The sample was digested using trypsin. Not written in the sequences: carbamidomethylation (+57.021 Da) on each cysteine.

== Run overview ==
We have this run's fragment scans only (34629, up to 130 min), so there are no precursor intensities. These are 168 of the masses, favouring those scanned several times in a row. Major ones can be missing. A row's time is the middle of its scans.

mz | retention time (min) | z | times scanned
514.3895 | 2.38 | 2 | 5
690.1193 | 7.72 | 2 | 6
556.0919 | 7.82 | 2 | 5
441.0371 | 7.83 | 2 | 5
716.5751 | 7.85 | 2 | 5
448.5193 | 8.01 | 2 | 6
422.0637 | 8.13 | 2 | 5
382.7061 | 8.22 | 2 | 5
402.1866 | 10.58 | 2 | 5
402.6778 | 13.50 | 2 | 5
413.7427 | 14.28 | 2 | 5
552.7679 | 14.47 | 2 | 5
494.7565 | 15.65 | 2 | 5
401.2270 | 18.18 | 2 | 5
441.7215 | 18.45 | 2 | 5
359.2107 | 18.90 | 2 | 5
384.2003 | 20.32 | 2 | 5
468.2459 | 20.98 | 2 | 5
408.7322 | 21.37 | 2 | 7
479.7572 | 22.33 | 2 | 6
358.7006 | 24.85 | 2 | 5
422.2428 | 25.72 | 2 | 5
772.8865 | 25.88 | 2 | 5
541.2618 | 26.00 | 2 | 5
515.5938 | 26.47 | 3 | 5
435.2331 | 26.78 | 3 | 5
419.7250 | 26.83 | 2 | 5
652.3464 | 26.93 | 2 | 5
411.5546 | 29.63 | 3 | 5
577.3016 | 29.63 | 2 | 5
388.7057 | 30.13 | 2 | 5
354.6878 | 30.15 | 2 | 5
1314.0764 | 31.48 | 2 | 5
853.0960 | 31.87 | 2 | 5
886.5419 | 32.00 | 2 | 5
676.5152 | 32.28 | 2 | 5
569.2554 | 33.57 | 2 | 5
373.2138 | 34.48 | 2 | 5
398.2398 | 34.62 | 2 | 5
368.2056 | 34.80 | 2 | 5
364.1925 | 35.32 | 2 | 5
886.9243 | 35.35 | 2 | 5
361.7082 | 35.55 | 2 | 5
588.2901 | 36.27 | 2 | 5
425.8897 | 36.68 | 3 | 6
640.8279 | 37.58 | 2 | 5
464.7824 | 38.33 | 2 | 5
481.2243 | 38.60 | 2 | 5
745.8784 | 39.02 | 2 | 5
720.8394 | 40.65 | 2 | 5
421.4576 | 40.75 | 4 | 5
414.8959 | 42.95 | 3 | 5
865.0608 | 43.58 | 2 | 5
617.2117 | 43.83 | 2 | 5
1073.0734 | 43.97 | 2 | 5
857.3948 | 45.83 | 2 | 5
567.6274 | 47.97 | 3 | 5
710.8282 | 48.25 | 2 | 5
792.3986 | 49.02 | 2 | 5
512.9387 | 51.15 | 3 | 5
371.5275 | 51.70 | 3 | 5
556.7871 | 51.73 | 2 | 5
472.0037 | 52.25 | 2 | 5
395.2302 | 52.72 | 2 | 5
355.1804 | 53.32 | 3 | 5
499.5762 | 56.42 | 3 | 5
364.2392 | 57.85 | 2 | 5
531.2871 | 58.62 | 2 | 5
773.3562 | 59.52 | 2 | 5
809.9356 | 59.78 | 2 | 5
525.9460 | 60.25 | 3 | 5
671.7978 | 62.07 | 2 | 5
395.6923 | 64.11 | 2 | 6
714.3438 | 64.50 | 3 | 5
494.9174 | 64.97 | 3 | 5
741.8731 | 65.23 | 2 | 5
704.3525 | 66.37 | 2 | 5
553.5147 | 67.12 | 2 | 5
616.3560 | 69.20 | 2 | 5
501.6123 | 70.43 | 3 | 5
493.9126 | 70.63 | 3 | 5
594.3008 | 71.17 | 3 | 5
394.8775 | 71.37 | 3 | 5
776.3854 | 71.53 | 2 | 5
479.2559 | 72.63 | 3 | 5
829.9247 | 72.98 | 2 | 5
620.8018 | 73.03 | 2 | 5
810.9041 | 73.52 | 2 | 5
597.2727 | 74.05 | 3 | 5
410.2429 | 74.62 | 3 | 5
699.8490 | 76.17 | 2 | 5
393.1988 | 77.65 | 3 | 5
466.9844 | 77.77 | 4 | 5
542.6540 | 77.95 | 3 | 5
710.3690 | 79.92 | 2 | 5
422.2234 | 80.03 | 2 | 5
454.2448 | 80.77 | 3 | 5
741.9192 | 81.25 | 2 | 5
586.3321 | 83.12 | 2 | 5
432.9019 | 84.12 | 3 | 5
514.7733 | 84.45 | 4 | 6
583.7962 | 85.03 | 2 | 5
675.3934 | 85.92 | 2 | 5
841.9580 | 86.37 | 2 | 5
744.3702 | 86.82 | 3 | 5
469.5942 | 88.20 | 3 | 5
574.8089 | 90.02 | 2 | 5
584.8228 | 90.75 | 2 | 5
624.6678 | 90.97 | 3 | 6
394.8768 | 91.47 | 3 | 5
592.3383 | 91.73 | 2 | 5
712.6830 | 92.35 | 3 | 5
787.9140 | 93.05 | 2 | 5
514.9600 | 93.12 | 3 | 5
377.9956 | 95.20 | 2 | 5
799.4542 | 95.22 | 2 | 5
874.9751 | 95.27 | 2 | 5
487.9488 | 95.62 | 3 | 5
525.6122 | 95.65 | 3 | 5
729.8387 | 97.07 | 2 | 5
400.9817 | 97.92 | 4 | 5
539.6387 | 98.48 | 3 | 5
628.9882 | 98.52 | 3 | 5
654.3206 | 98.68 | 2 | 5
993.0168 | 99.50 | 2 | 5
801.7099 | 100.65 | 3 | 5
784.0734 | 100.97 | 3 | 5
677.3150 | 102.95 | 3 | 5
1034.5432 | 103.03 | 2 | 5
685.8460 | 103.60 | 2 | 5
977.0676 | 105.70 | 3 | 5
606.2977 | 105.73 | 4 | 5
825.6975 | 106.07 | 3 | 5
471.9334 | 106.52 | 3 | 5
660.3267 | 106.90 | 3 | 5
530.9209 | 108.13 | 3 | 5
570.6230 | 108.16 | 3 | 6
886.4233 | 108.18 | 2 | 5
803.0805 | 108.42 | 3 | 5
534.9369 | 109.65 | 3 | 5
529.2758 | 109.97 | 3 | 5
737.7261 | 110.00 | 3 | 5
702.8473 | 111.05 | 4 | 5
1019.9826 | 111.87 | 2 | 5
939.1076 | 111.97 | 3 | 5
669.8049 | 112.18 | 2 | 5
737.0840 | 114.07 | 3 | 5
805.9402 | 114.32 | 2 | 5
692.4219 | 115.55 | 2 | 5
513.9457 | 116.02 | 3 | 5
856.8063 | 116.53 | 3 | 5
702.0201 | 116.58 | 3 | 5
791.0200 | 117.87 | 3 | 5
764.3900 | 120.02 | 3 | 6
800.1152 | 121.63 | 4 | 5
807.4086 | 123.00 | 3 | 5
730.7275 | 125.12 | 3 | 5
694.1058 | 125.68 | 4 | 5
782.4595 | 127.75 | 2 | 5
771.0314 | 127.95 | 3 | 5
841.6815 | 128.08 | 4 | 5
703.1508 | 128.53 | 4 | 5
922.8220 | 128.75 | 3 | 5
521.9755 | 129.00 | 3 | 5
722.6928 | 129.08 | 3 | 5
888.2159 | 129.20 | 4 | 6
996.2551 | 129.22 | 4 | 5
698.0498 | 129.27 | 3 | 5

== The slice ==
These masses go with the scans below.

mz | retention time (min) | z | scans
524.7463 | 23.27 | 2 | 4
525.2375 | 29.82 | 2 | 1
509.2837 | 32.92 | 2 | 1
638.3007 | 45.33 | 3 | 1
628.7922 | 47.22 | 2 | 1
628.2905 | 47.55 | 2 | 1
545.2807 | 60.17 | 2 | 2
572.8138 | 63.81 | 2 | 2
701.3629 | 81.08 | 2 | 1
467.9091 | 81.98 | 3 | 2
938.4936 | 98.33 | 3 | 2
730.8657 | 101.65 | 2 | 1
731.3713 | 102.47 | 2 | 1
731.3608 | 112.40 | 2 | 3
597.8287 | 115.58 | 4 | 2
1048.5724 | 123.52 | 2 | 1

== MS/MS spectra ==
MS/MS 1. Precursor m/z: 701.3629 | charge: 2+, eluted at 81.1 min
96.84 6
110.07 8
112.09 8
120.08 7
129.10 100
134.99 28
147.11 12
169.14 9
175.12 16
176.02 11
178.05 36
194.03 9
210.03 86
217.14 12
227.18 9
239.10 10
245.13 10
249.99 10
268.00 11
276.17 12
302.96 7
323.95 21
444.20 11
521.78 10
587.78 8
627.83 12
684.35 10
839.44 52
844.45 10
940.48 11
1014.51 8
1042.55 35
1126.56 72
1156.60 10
Assignment: FKGETPGFIYSR (confidence 90%)
Labelled peaks: 112.09 [imm R-NH3], 120.08 [imm F], 175.12 [y1], 276.17 [b2], 627.83 [y11++], 839.44 [y7], 940.48 [y8], 1126.56 [y10]

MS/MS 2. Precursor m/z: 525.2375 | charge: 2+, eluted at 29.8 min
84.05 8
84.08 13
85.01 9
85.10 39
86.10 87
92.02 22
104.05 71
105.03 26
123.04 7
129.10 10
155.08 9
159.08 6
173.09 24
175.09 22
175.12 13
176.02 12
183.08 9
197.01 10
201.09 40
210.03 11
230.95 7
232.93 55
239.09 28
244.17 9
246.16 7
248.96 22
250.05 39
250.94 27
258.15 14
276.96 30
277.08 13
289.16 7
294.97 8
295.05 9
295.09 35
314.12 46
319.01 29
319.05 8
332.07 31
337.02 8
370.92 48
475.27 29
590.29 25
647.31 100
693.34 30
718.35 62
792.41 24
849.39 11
Assignment: EAMAGN(+0.98)SVNR (confidence 98%)
Labelled peaks: 84.05 [imm E-H2O], 104.05 [imm M], 173.09 [a2], 175.12 [y1], 183.08 [b2-H2O], 201.09 [b2], 289.16 [y2], 314.12 [b3-H2O], 475.27 [y4], 590.29 [y5], 647.31 [y6], 718.35 [y7], 849.39 [y8]

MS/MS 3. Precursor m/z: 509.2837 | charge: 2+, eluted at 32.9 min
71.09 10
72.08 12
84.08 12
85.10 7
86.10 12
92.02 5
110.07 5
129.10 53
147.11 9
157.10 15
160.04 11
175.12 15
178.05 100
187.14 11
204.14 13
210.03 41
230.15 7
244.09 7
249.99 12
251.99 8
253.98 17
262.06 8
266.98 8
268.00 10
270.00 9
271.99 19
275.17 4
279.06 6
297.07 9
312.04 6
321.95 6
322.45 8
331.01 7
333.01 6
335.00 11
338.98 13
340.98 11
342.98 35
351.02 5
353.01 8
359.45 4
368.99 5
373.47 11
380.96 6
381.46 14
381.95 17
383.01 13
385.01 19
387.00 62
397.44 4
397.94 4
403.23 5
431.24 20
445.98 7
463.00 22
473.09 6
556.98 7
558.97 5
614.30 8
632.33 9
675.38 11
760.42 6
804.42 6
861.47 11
Assignment: GVTKEDLAGK (confidence 99%)
Labelled peaks: 72.08 [imm V], 84.08 [imm K-NH3], 86.10 [imm L/I], 129.10 [a2], 147.11 [y1], 157.10 [b2], 204.14 [y2], 230.15 [a3], 275.17 [y3], 431.24 [y8++], 632.33 [y6], 760.42 [y7], 861.47 [y8]

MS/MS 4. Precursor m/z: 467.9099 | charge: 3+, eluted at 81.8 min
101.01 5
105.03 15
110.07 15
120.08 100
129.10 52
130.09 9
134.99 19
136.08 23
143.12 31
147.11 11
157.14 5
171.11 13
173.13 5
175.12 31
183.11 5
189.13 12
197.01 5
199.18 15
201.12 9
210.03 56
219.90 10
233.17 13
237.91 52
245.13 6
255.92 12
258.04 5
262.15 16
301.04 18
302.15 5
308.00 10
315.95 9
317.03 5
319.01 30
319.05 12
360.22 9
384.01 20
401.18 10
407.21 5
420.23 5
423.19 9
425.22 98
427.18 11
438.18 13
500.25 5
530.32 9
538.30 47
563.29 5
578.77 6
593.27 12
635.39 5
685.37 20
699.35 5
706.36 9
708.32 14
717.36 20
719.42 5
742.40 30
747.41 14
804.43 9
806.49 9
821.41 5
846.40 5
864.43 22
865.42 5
Assignment: FKGETPGFIYSR (confidence 98%)
Labelled peaks: 120.08 [imm F], 136.08 [imm Y], 175.12 [y1], 245.13 [y2-NH3], 262.15 [y2], 302.15 [internal PGF], 407.21 [y3-H2O], 420.23 [y7++], 425.22 [y3], 538.30 [y4], 563.29 [b5], 685.37 [y5], 699.35 [b7-H2O], 717.36 [b7], 742.40 [y6], 864.43 [b8]

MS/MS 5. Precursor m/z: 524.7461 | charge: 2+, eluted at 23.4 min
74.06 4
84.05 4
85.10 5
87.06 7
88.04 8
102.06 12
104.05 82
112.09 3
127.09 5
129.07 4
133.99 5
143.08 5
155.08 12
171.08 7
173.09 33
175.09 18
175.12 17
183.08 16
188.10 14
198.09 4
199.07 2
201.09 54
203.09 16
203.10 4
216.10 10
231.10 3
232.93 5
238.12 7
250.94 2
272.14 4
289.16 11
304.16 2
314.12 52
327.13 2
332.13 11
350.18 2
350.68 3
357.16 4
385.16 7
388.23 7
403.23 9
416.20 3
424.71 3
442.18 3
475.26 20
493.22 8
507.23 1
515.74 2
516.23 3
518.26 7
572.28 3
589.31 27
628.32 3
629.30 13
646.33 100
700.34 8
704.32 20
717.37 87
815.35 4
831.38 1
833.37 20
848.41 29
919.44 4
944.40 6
Against scan 2, this peptide measures about 0.98 Da lighter. Shared peaks include that scan's b2, y1, y2 and y4. Moved by the same mass: that scan's y5 to 589.31, y6 to 646.33, y7 to 717.37, y8 to 848.41.
Assignment: EAMAGNSVNR (confidence 99%)
Labelled peaks: 84.05 [imm E-H2O], 87.06 [imm N], 102.06 [a1], 104.05 [imm M], 112.09 [imm R-NH3], 129.07 [internal AG], 173.09 [a2], 175.09 [internal AM-CO], 175.12 [y1], 183.08 [b2-H2O], 201.09 [b2], 203.09 [internal AM], 272.14 [y2-NH3], 289.16 [y2], 314.12 [b3-H2O], 332.13 [b3], 350.18 [y7-H2O++], 350.68 [y7-NH3++], 385.16 [b4-H2O], 388.23 [y3], 416.20 [y8-NH3++], 424.71 [y8++], 442.18 [b5-H2O], 475.26 [y4], 572.28 [y5-NH3], 589.31 [y5], 628.32 [y6-H2O], 629.30 [y6-NH3], 646.33 [y6], 700.34 [y7-NH3], 717.37 [y7], 831.38 [y8-NH3], 848.41 [y8]

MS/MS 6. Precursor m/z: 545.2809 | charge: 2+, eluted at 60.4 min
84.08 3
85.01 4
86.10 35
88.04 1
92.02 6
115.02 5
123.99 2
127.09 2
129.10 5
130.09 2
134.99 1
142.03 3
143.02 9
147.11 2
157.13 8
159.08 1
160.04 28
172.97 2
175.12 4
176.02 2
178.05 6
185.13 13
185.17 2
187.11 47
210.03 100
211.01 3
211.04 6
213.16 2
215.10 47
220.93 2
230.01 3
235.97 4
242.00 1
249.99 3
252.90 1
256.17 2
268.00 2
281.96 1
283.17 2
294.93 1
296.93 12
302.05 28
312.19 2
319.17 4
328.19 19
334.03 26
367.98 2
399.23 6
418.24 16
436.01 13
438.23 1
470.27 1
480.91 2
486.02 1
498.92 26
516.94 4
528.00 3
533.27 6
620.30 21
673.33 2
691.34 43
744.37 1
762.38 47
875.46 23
Assignment: none found

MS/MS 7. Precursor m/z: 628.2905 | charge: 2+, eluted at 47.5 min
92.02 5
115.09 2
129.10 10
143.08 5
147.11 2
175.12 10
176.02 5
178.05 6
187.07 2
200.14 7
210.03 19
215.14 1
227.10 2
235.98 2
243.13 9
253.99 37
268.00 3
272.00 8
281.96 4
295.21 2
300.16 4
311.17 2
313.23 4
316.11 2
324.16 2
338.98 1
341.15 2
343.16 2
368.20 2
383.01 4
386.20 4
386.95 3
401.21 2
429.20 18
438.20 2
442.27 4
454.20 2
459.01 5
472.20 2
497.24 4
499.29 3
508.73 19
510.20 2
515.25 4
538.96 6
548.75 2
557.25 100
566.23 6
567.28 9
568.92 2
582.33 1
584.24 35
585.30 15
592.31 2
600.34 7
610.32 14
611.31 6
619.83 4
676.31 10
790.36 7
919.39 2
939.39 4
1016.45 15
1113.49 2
Assignment: AAPPENPMSADR (confidence 99%)
Labelled peaks: 115.09 [a2], 143.08 [b2], 175.12 [y1], 324.16 [internal PPE], 341.15 [internal PEN], 438.20 [internal PPEN], 508.73 [y9++], 548.75 [y10-NH3++], 557.25 [y10++], 676.31 [y6], 790.36 [y7], 919.39 [y8], 1016.45 [y9], 1113.49 [y10]

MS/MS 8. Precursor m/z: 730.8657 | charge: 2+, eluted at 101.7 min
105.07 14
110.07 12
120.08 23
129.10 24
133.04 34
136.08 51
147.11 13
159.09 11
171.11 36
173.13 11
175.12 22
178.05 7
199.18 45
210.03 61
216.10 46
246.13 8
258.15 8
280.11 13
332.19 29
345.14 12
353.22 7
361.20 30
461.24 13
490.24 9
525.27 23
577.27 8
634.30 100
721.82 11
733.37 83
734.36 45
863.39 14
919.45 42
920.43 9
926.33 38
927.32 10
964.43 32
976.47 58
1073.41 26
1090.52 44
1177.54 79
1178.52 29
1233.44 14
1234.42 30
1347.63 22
Assignment: IGLSNGWVGSEWR (confidence 99%)
Labelled peaks: 159.09 [imm W], 171.11 [b2], 175.12 [y1], 258.15 [internal GLS], 353.22 [b4-H2O], 361.20 [y2], 490.24 [y3], 525.27 [b6-NH3], 577.27 [y4], 634.30 [y5], 733.37 [y6], 919.45 [y7], 976.47 [y8], 1090.52 [y9], 1177.54 [y10], 1347.63 [y12]

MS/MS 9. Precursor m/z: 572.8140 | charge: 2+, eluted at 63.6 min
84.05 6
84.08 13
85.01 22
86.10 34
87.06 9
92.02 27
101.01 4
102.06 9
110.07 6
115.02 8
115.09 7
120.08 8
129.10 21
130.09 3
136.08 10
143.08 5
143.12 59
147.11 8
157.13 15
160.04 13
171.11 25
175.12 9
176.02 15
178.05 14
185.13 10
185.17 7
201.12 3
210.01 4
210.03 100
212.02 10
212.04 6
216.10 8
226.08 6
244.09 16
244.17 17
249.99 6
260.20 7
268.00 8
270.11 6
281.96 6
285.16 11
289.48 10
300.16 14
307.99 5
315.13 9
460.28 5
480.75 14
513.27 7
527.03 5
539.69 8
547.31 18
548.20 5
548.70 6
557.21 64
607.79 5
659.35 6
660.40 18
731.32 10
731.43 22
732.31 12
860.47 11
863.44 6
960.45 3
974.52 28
Assignment: AVNEALSAELK (confidence 99%)
Labelled peaks: 84.05 [imm E-H2O], 84.08 [imm K-NH3], 86.10 [imm L/I], 87.06 [imm N], 102.06 [imm E], 129.10 [y1-H2O], 130.09 [y1-NH3], 143.12 [a2], 147.11 [y1], 171.11 [b2], 260.20 [y2], 285.16 [b3], 315.13 [internal NEA], 460.28 [y4], 547.31 [y5], 660.40 [y6], 731.43 [y7], 860.47 [y8], 974.52 [y9]

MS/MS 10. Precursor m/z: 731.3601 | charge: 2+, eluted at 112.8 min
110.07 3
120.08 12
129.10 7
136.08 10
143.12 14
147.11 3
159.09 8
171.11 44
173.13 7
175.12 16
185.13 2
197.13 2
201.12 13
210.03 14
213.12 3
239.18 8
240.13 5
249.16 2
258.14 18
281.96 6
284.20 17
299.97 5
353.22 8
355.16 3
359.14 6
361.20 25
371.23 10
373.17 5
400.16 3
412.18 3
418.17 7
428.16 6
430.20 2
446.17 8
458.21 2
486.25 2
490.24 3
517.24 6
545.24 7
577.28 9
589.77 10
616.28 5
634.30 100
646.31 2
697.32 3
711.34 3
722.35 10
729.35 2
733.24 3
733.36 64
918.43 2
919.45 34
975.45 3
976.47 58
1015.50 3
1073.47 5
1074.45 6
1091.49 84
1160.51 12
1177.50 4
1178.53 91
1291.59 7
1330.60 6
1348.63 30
Relative to scan 8, the neutral mass is about 0.99 Da heavier. Shared peaks include scan 8's y1, y2, y3, y4, y5, y6, y7 and y8. Moved by the same mass: scan 8's y9 to 1091.49, y10 to 1178.53, y12 to 1348.63.
Assignment: IGLSN(+0.98)GWVGSEWR (confidence 99%)
Labelled peaks: 143.12 [a2], 159.09 [imm W], 171.11 [b2], 173.13 [internal LS-CO], 175.12 [y1], 201.12 [internal LS], 240.13 [internal GLS-H2O], 258.14 [internal GLS], 284.20 [b3], 353.22 [b4-H2O], 359.14 [internal N(+0.98)GW], 361.20 [y2], 371.23 [b4], 373.17 [internal GLSN(+0.98)], 446.17 [internal SN(+0.98)GW], 458.21 [internal N(+0.98)GWV], 486.25 [b5], 490.24 [y3], 577.28 [y4], 589.77 [y10++], 634.30 [y5], 646.31 [y11++], 722.35 [precursor-H2O++], 729.35 [b7], 733.36 [y6], 919.45 [y7], 976.47 [y8], 1091.49 [y9], 1160.51 [y10-H2O], 1178.53 [y10], 1348.63 [y12]

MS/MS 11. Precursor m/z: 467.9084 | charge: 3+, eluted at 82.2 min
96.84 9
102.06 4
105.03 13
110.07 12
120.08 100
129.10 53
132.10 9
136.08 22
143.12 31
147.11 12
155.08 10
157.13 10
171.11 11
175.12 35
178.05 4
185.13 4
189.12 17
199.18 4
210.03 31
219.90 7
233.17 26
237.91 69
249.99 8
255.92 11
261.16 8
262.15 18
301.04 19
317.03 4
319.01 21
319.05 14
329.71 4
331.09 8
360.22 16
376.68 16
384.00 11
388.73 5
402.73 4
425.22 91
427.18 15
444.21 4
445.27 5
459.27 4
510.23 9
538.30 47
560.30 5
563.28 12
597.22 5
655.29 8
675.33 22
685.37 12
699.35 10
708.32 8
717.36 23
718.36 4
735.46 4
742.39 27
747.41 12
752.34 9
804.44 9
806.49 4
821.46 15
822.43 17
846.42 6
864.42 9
The same precursor as scan 4 and at about the same time. The peaks in common include that scan's b7, b8, y1, y2, y3, y4, y5 and y6.
Assignment: FKGETPGFIYSR (confidence 98%)
Labelled peaks: 102.06 [imm E], 120.08 [imm F], 136.08 [imm Y], 155.08 [internal PG], 175.12 [y1], 233.17 [internal FI-CO], 261.16 [internal FI], 262.15 [y2], 425.22 [y3], 538.30 [y4], 563.28 [b5], 685.37 [y5], 699.35 [b7-H2O], 717.36 [b7], 742.39 [y6], 822.43 [y7-NH3], 846.42 [b8-H2O], 864.42 [b8]

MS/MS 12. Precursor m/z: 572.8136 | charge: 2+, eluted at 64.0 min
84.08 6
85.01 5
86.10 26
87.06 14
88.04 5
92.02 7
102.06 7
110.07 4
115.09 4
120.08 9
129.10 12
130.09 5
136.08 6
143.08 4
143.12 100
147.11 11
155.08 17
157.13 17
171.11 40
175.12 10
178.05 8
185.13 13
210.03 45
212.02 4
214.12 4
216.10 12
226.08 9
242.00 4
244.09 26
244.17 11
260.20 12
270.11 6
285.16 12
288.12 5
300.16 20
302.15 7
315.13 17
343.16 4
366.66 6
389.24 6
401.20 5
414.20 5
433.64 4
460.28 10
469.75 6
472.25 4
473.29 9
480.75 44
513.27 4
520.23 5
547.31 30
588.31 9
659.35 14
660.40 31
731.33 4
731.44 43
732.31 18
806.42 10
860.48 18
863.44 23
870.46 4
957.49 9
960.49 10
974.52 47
The same precursor as scan 9 and at about the same time. Recurring here: that scan's y1, y2, y4, y5, y6, y7, y8 and y9.
Assignment: AVNEALSAELK (confidence 99%)
Labelled peaks: 84.08 [imm K-NH3], 86.10 [imm L/I], 87.06 [imm N], 102.06 [imm E], 129.10 [y1-H2O], 130.09 [y1-NH3], 143.12 [a2], 147.11 [y1], 157.13 [internal AL-CO], 171.11 [b2], 185.13 [internal AL], 214.12 [internal VN], 216.10 [internal NE-CO], 226.08 [internal NE-H2O], 244.09 [internal NE], 260.20 [y2], 270.11 [internal SAE-H2O], 285.16 [b3], 288.12 [internal SAE], 315.13 [internal NEA], 343.16 [internal VNE], 389.24 [y3], 401.20 [internal EALS], 414.20 [b4], 460.28 [y4], 547.31 [y5], 660.40 [y6], 731.44 [y7], 860.48 [y8], 957.49 [y9-NH3], 974.52 [y9]

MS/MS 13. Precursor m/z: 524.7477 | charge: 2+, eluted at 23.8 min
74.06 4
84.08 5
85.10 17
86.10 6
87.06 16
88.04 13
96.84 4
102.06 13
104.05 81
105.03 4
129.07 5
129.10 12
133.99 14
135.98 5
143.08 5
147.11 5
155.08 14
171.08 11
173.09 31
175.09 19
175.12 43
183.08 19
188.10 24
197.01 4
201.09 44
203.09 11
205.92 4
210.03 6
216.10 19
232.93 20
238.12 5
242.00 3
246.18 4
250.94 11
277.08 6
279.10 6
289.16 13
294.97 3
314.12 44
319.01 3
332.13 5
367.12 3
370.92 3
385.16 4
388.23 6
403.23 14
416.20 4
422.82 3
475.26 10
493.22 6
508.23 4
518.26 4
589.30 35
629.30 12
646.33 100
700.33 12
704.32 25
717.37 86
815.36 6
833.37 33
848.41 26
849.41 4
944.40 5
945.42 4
The same precursor as scan 5 and at about the same time. The peaks in common include scan 5's y1, y2, y3, y4, y5, y6, y7 and y8.
Assignment: EAMAGNSVNR (confidence 99%)
Labelled peaks: 87.06 [imm N], 102.06 [a1], 104.05 [imm M], 129.07 [internal AG], 173.09 [a2], 175.09 [internal AM-CO], 175.12 [y1], 183.08 [b2-H2O], 201.09 [b2], 203.09 [internal AM], 289.16 [y2], 314.12 [b3-H2O], 332.13 [b3], 385.16 [b4-H2O], 388.23 [y3], 416.20 [y8-NH3++], 475.26 [y4], 589.30 [y5], 629.30 [y6-NH3], 646.33 [y6], 700.33 [y7-NH3], 717.37 [y7], 848.41 [y8]

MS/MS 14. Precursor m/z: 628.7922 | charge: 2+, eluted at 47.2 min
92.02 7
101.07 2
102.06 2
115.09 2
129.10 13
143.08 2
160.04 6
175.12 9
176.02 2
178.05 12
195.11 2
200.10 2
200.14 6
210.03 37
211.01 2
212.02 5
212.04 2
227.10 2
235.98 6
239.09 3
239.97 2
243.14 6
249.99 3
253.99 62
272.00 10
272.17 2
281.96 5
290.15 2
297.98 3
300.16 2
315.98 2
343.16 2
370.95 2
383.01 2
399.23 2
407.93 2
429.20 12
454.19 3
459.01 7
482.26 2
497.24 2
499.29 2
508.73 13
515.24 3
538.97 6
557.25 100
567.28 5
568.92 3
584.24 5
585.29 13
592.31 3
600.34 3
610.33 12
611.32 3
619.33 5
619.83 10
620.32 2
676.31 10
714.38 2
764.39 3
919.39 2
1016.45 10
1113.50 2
Assignment: AAPPENPMSADR selected as M+1 (confidence 99%)
Labelled peaks: 102.06 [imm E], 115.09 [a2], 143.08 [b2], 175.12 [y1], 290.15 [y2], 508.73 [y9++], 557.25 [y10++], 676.31 [y6], 919.39 [y8], 1016.45 [y9], 1113.50 [y10]

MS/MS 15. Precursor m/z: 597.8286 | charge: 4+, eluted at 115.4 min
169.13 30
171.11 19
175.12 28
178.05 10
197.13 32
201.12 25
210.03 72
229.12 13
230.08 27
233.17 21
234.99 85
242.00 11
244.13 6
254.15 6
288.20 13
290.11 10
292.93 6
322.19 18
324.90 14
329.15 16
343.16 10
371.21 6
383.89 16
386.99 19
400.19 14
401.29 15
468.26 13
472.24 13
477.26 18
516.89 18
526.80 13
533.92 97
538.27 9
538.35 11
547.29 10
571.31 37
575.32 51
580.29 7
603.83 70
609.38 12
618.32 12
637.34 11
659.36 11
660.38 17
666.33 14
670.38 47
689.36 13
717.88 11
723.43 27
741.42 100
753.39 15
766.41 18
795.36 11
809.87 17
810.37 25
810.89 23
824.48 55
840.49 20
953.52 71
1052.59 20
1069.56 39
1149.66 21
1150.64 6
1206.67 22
Assignment: KDIDVVAVNDLGPVETNAHLLR (confidence 99%)
Labelled peaks: 169.13 [internal PV-CO], 171.11 [internal VA], 175.12 [y1], 197.13 [internal PV], 201.12 [internal DI-CO], 229.12 [internal DI], 230.08 [internal ND], 244.13 [b2], 254.15 [internal GPV], 288.20 [y2], 322.19 [internal AHL], 329.15 [internal VND], 343.16 [internal NDL], 371.21 [b7++], 383.89 [y10+++], 400.19 [internal AVND], 401.29 [y3], 468.26 [y8-H2O++], 472.24 [b4], 477.26 [y8++], 526.80 [y9++], 538.35 [y4], 571.31 [b5], 575.32 [y10++], 603.83 [y11++], 609.38 [y5], 660.38 [y12++], 670.38 [b6], 717.88 [y13++], 723.43 [y6], 741.42 [b7], 766.41 [y14-NH3++], 824.48 [y7], 840.49 [b8], 953.52 [y8], 1052.59 [y9], 1069.56 [b10], 1206.67 [y11]

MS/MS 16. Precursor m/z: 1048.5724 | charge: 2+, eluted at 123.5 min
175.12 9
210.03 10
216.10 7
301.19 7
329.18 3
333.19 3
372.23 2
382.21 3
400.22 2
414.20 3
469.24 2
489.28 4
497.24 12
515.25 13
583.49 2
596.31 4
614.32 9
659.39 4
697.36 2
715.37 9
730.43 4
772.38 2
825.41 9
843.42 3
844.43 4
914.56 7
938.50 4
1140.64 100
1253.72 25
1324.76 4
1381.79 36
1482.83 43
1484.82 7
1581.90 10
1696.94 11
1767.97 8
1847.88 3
Assignment: TGGLADVTGALPEALAGLGVGTR (confidence 99%)
Labelled peaks: 175.12 [y1], 216.10 [b3], 301.19 [a4], 329.18 [b4], 333.19 [y3], 372.23 [a5], 382.21 [b5-H2O], 400.22 [b5], 489.28 [y5], 497.24 [b6-H2O], 515.25 [b6], 596.31 [b7-H2O], 614.32 [b7], 659.39 [y7], 697.36 [b8-H2O], 715.37 [b8], 730.43 [y8], 772.38 [b9], 825.41 [b10-H2O], 843.42 [b10], 844.43 [b10 iso1], 938.50 [b11-H2O], 1140.64 [y12], 1253.72 [y13], 1324.76 [y14], 1381.79 [y15], 1482.83 [y16], 1581.90 [y17], 1696.94 [y18], 1767.97 [y19]

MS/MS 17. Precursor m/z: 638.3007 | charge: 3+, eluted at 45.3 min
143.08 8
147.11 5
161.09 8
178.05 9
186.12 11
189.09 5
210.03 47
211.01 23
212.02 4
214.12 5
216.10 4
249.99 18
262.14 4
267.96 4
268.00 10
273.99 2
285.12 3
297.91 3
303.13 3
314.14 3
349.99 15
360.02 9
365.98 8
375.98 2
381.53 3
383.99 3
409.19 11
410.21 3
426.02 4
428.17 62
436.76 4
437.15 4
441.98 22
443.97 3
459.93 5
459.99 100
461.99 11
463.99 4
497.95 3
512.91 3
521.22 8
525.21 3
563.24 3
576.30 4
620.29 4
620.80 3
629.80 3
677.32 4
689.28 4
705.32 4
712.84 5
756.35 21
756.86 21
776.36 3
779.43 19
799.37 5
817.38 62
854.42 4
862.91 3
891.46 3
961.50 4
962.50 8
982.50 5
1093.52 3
Assignment: STNVSANEQDYKTNVDK (confidence 99%)
Labelled peaks: 147.11 [y1], 161.09 [a2], 189.09 [b2], 262.14 [y2], 285.12 [b3-H2O], 303.13 [b3], 576.30 [y5], 620.29 [y10++], 677.32 [y11++], 712.84 [y12++], 756.35 [y13++], 756.86 [y13++ iso1], 817.38 [b15-H2O++], 862.91 [y15++], 1093.52 [y9-NH3]

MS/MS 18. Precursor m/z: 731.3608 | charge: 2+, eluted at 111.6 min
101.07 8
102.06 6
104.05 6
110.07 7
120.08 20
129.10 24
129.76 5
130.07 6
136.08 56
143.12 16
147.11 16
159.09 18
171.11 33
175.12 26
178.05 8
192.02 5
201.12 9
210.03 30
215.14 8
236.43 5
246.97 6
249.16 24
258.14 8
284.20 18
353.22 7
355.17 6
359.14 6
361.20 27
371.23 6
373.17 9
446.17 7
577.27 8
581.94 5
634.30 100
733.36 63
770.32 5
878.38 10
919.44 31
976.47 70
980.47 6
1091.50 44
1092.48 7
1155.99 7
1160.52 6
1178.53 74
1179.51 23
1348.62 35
Same precursor as scan 10. The peaks in common include that scan's y4, y5, y6, y7, y8, y9, y10 and y12.
Assignment: IGLSN(+0.98)GWVGSEWR (confidence 99%)
Labelled peaks: 102.06 [imm E], 143.12 [a2], 159.09 [imm W], 171.11 [b2], 175.12 [y1], 201.12 [internal LS], 258.14 [internal GLS], 284.20 [b3], 353.22 [b4-H2O], 361.20 [y2], 371.23 [b4], 373.17 [internal GLSN(+0.98)], 446.17 [internal SN(+0.98)GW], 577.27 [y4], 634.30 [y5], 733.36 [y6], 919.44 [y7], 976.47 [y8], 1091.50 [y9], 1160.52 [y10-H2O], 1178.53 [y10], 1348.62 [y12]

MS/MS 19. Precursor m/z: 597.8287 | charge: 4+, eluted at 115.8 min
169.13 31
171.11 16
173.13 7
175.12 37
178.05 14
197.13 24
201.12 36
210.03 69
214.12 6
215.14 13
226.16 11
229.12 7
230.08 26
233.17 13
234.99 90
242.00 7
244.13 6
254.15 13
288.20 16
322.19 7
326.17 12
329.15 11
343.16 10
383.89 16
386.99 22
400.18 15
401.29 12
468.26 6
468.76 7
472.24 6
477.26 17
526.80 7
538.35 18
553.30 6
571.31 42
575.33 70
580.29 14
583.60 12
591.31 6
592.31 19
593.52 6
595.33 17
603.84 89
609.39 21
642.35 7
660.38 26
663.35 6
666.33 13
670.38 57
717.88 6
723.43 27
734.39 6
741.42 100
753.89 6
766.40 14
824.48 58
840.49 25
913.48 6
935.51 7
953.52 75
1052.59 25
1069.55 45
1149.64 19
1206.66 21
The same precursor as scan 15 and at about the same time. Shared peaks include that scan's y9, y9++, y10++, y10+++, y11, y11++, y12++ and y13++.
Assignment: KDIDVVAVNDLGPVETNAHLLR (confidence 99%)
Labelled peaks: 169.13 [internal PV-CO], 171.11 [internal VA], 175.12 [y1], 197.13 [internal PV], 201.12 [internal DI-CO], 214.12 [internal VN], 229.12 [internal DI], 230.08 [internal ND], 244.13 [b2], 254.15 [internal GPV], 288.20 [y2], 322.19 [internal AHL], 326.17 [internal PVE], 329.15 [internal VND], 343.16 [internal NDL], 383.89 [y10+++], 400.18 [internal AVND], 401.29 [y3], 468.26 [y8-H2O++], 468.76 [b9-H2O++], 472.24 [b4], 477.26 [y8++], 526.80 [y9++], 538.35 [y4], 553.30 [b5-H2O], 571.31 [b5], 575.33 [y10++], 595.33 [y11-NH3++], 603.84 [y11++], 609.39 [y5], 660.38 [y12++], 663.35 [b19+++], 670.38 [b6], 717.88 [y13++], 723.43 [y6], 741.42 [b7], 766.40 [y14-NH3++], 824.48 [y7], 840.49 [b8], 935.51 [y8-H2O], 953.52 [y8], 1052.59 [y9], 1069.55 [b10], 1149.64 [y10], 1206.66 [y11]

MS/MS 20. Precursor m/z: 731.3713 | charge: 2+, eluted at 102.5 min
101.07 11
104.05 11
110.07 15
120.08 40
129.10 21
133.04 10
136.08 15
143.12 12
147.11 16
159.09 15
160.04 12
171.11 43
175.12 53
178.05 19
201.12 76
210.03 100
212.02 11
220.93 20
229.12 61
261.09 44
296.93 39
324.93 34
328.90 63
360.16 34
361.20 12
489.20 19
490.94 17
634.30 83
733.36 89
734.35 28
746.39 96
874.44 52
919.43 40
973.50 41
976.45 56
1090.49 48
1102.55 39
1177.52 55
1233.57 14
Assignment: IGLSNGWVGSEWR selected as M+1 (confidence 99%)
Labelled peaks: 143.12 [a2], 159.09 [imm W], 171.11 [b2], 175.12 [y1], 361.20 [y2], 634.30 [y5], 733.36 [y6], 919.43 [y7], 976.45 [y8], 1090.49 [y9], 1177.52 [y10]

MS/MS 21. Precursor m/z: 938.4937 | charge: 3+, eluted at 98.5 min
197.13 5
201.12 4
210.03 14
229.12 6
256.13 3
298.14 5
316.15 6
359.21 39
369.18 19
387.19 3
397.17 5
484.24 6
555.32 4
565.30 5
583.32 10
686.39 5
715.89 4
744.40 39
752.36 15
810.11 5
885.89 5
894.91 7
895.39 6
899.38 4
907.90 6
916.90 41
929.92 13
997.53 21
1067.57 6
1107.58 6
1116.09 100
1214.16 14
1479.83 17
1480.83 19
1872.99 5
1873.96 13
Assignment: none found

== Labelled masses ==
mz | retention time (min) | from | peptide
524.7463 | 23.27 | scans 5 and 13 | EAMAGNSVNR
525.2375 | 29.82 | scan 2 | EAMAGN(+0.98)SVNR
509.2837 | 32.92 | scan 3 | GVTKEDLAGK
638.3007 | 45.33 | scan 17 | STNVSANEQDYKTNVDK
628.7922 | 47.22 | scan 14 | AAPPENPMSADR selected as M+1
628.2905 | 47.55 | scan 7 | AAPPENPMSADR
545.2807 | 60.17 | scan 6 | unlabelled
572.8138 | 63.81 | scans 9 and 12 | AVNEALSAELK
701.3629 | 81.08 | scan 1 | FKGETPGFIYSR
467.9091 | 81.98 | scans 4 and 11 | FKGETPGFIYSR
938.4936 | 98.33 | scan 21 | unlabelled
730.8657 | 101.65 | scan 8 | IGLSNGWVGSEWR
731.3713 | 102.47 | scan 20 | IGLSNGWVGSEWR selected as M+1
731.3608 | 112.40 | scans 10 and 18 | IGLSN(+0.98)GWVGSEWR
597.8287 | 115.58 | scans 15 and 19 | KDIDVVAVNDLGPVETNAHLLR
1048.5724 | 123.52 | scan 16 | TGGLADVTGALPEALAGLGVGTR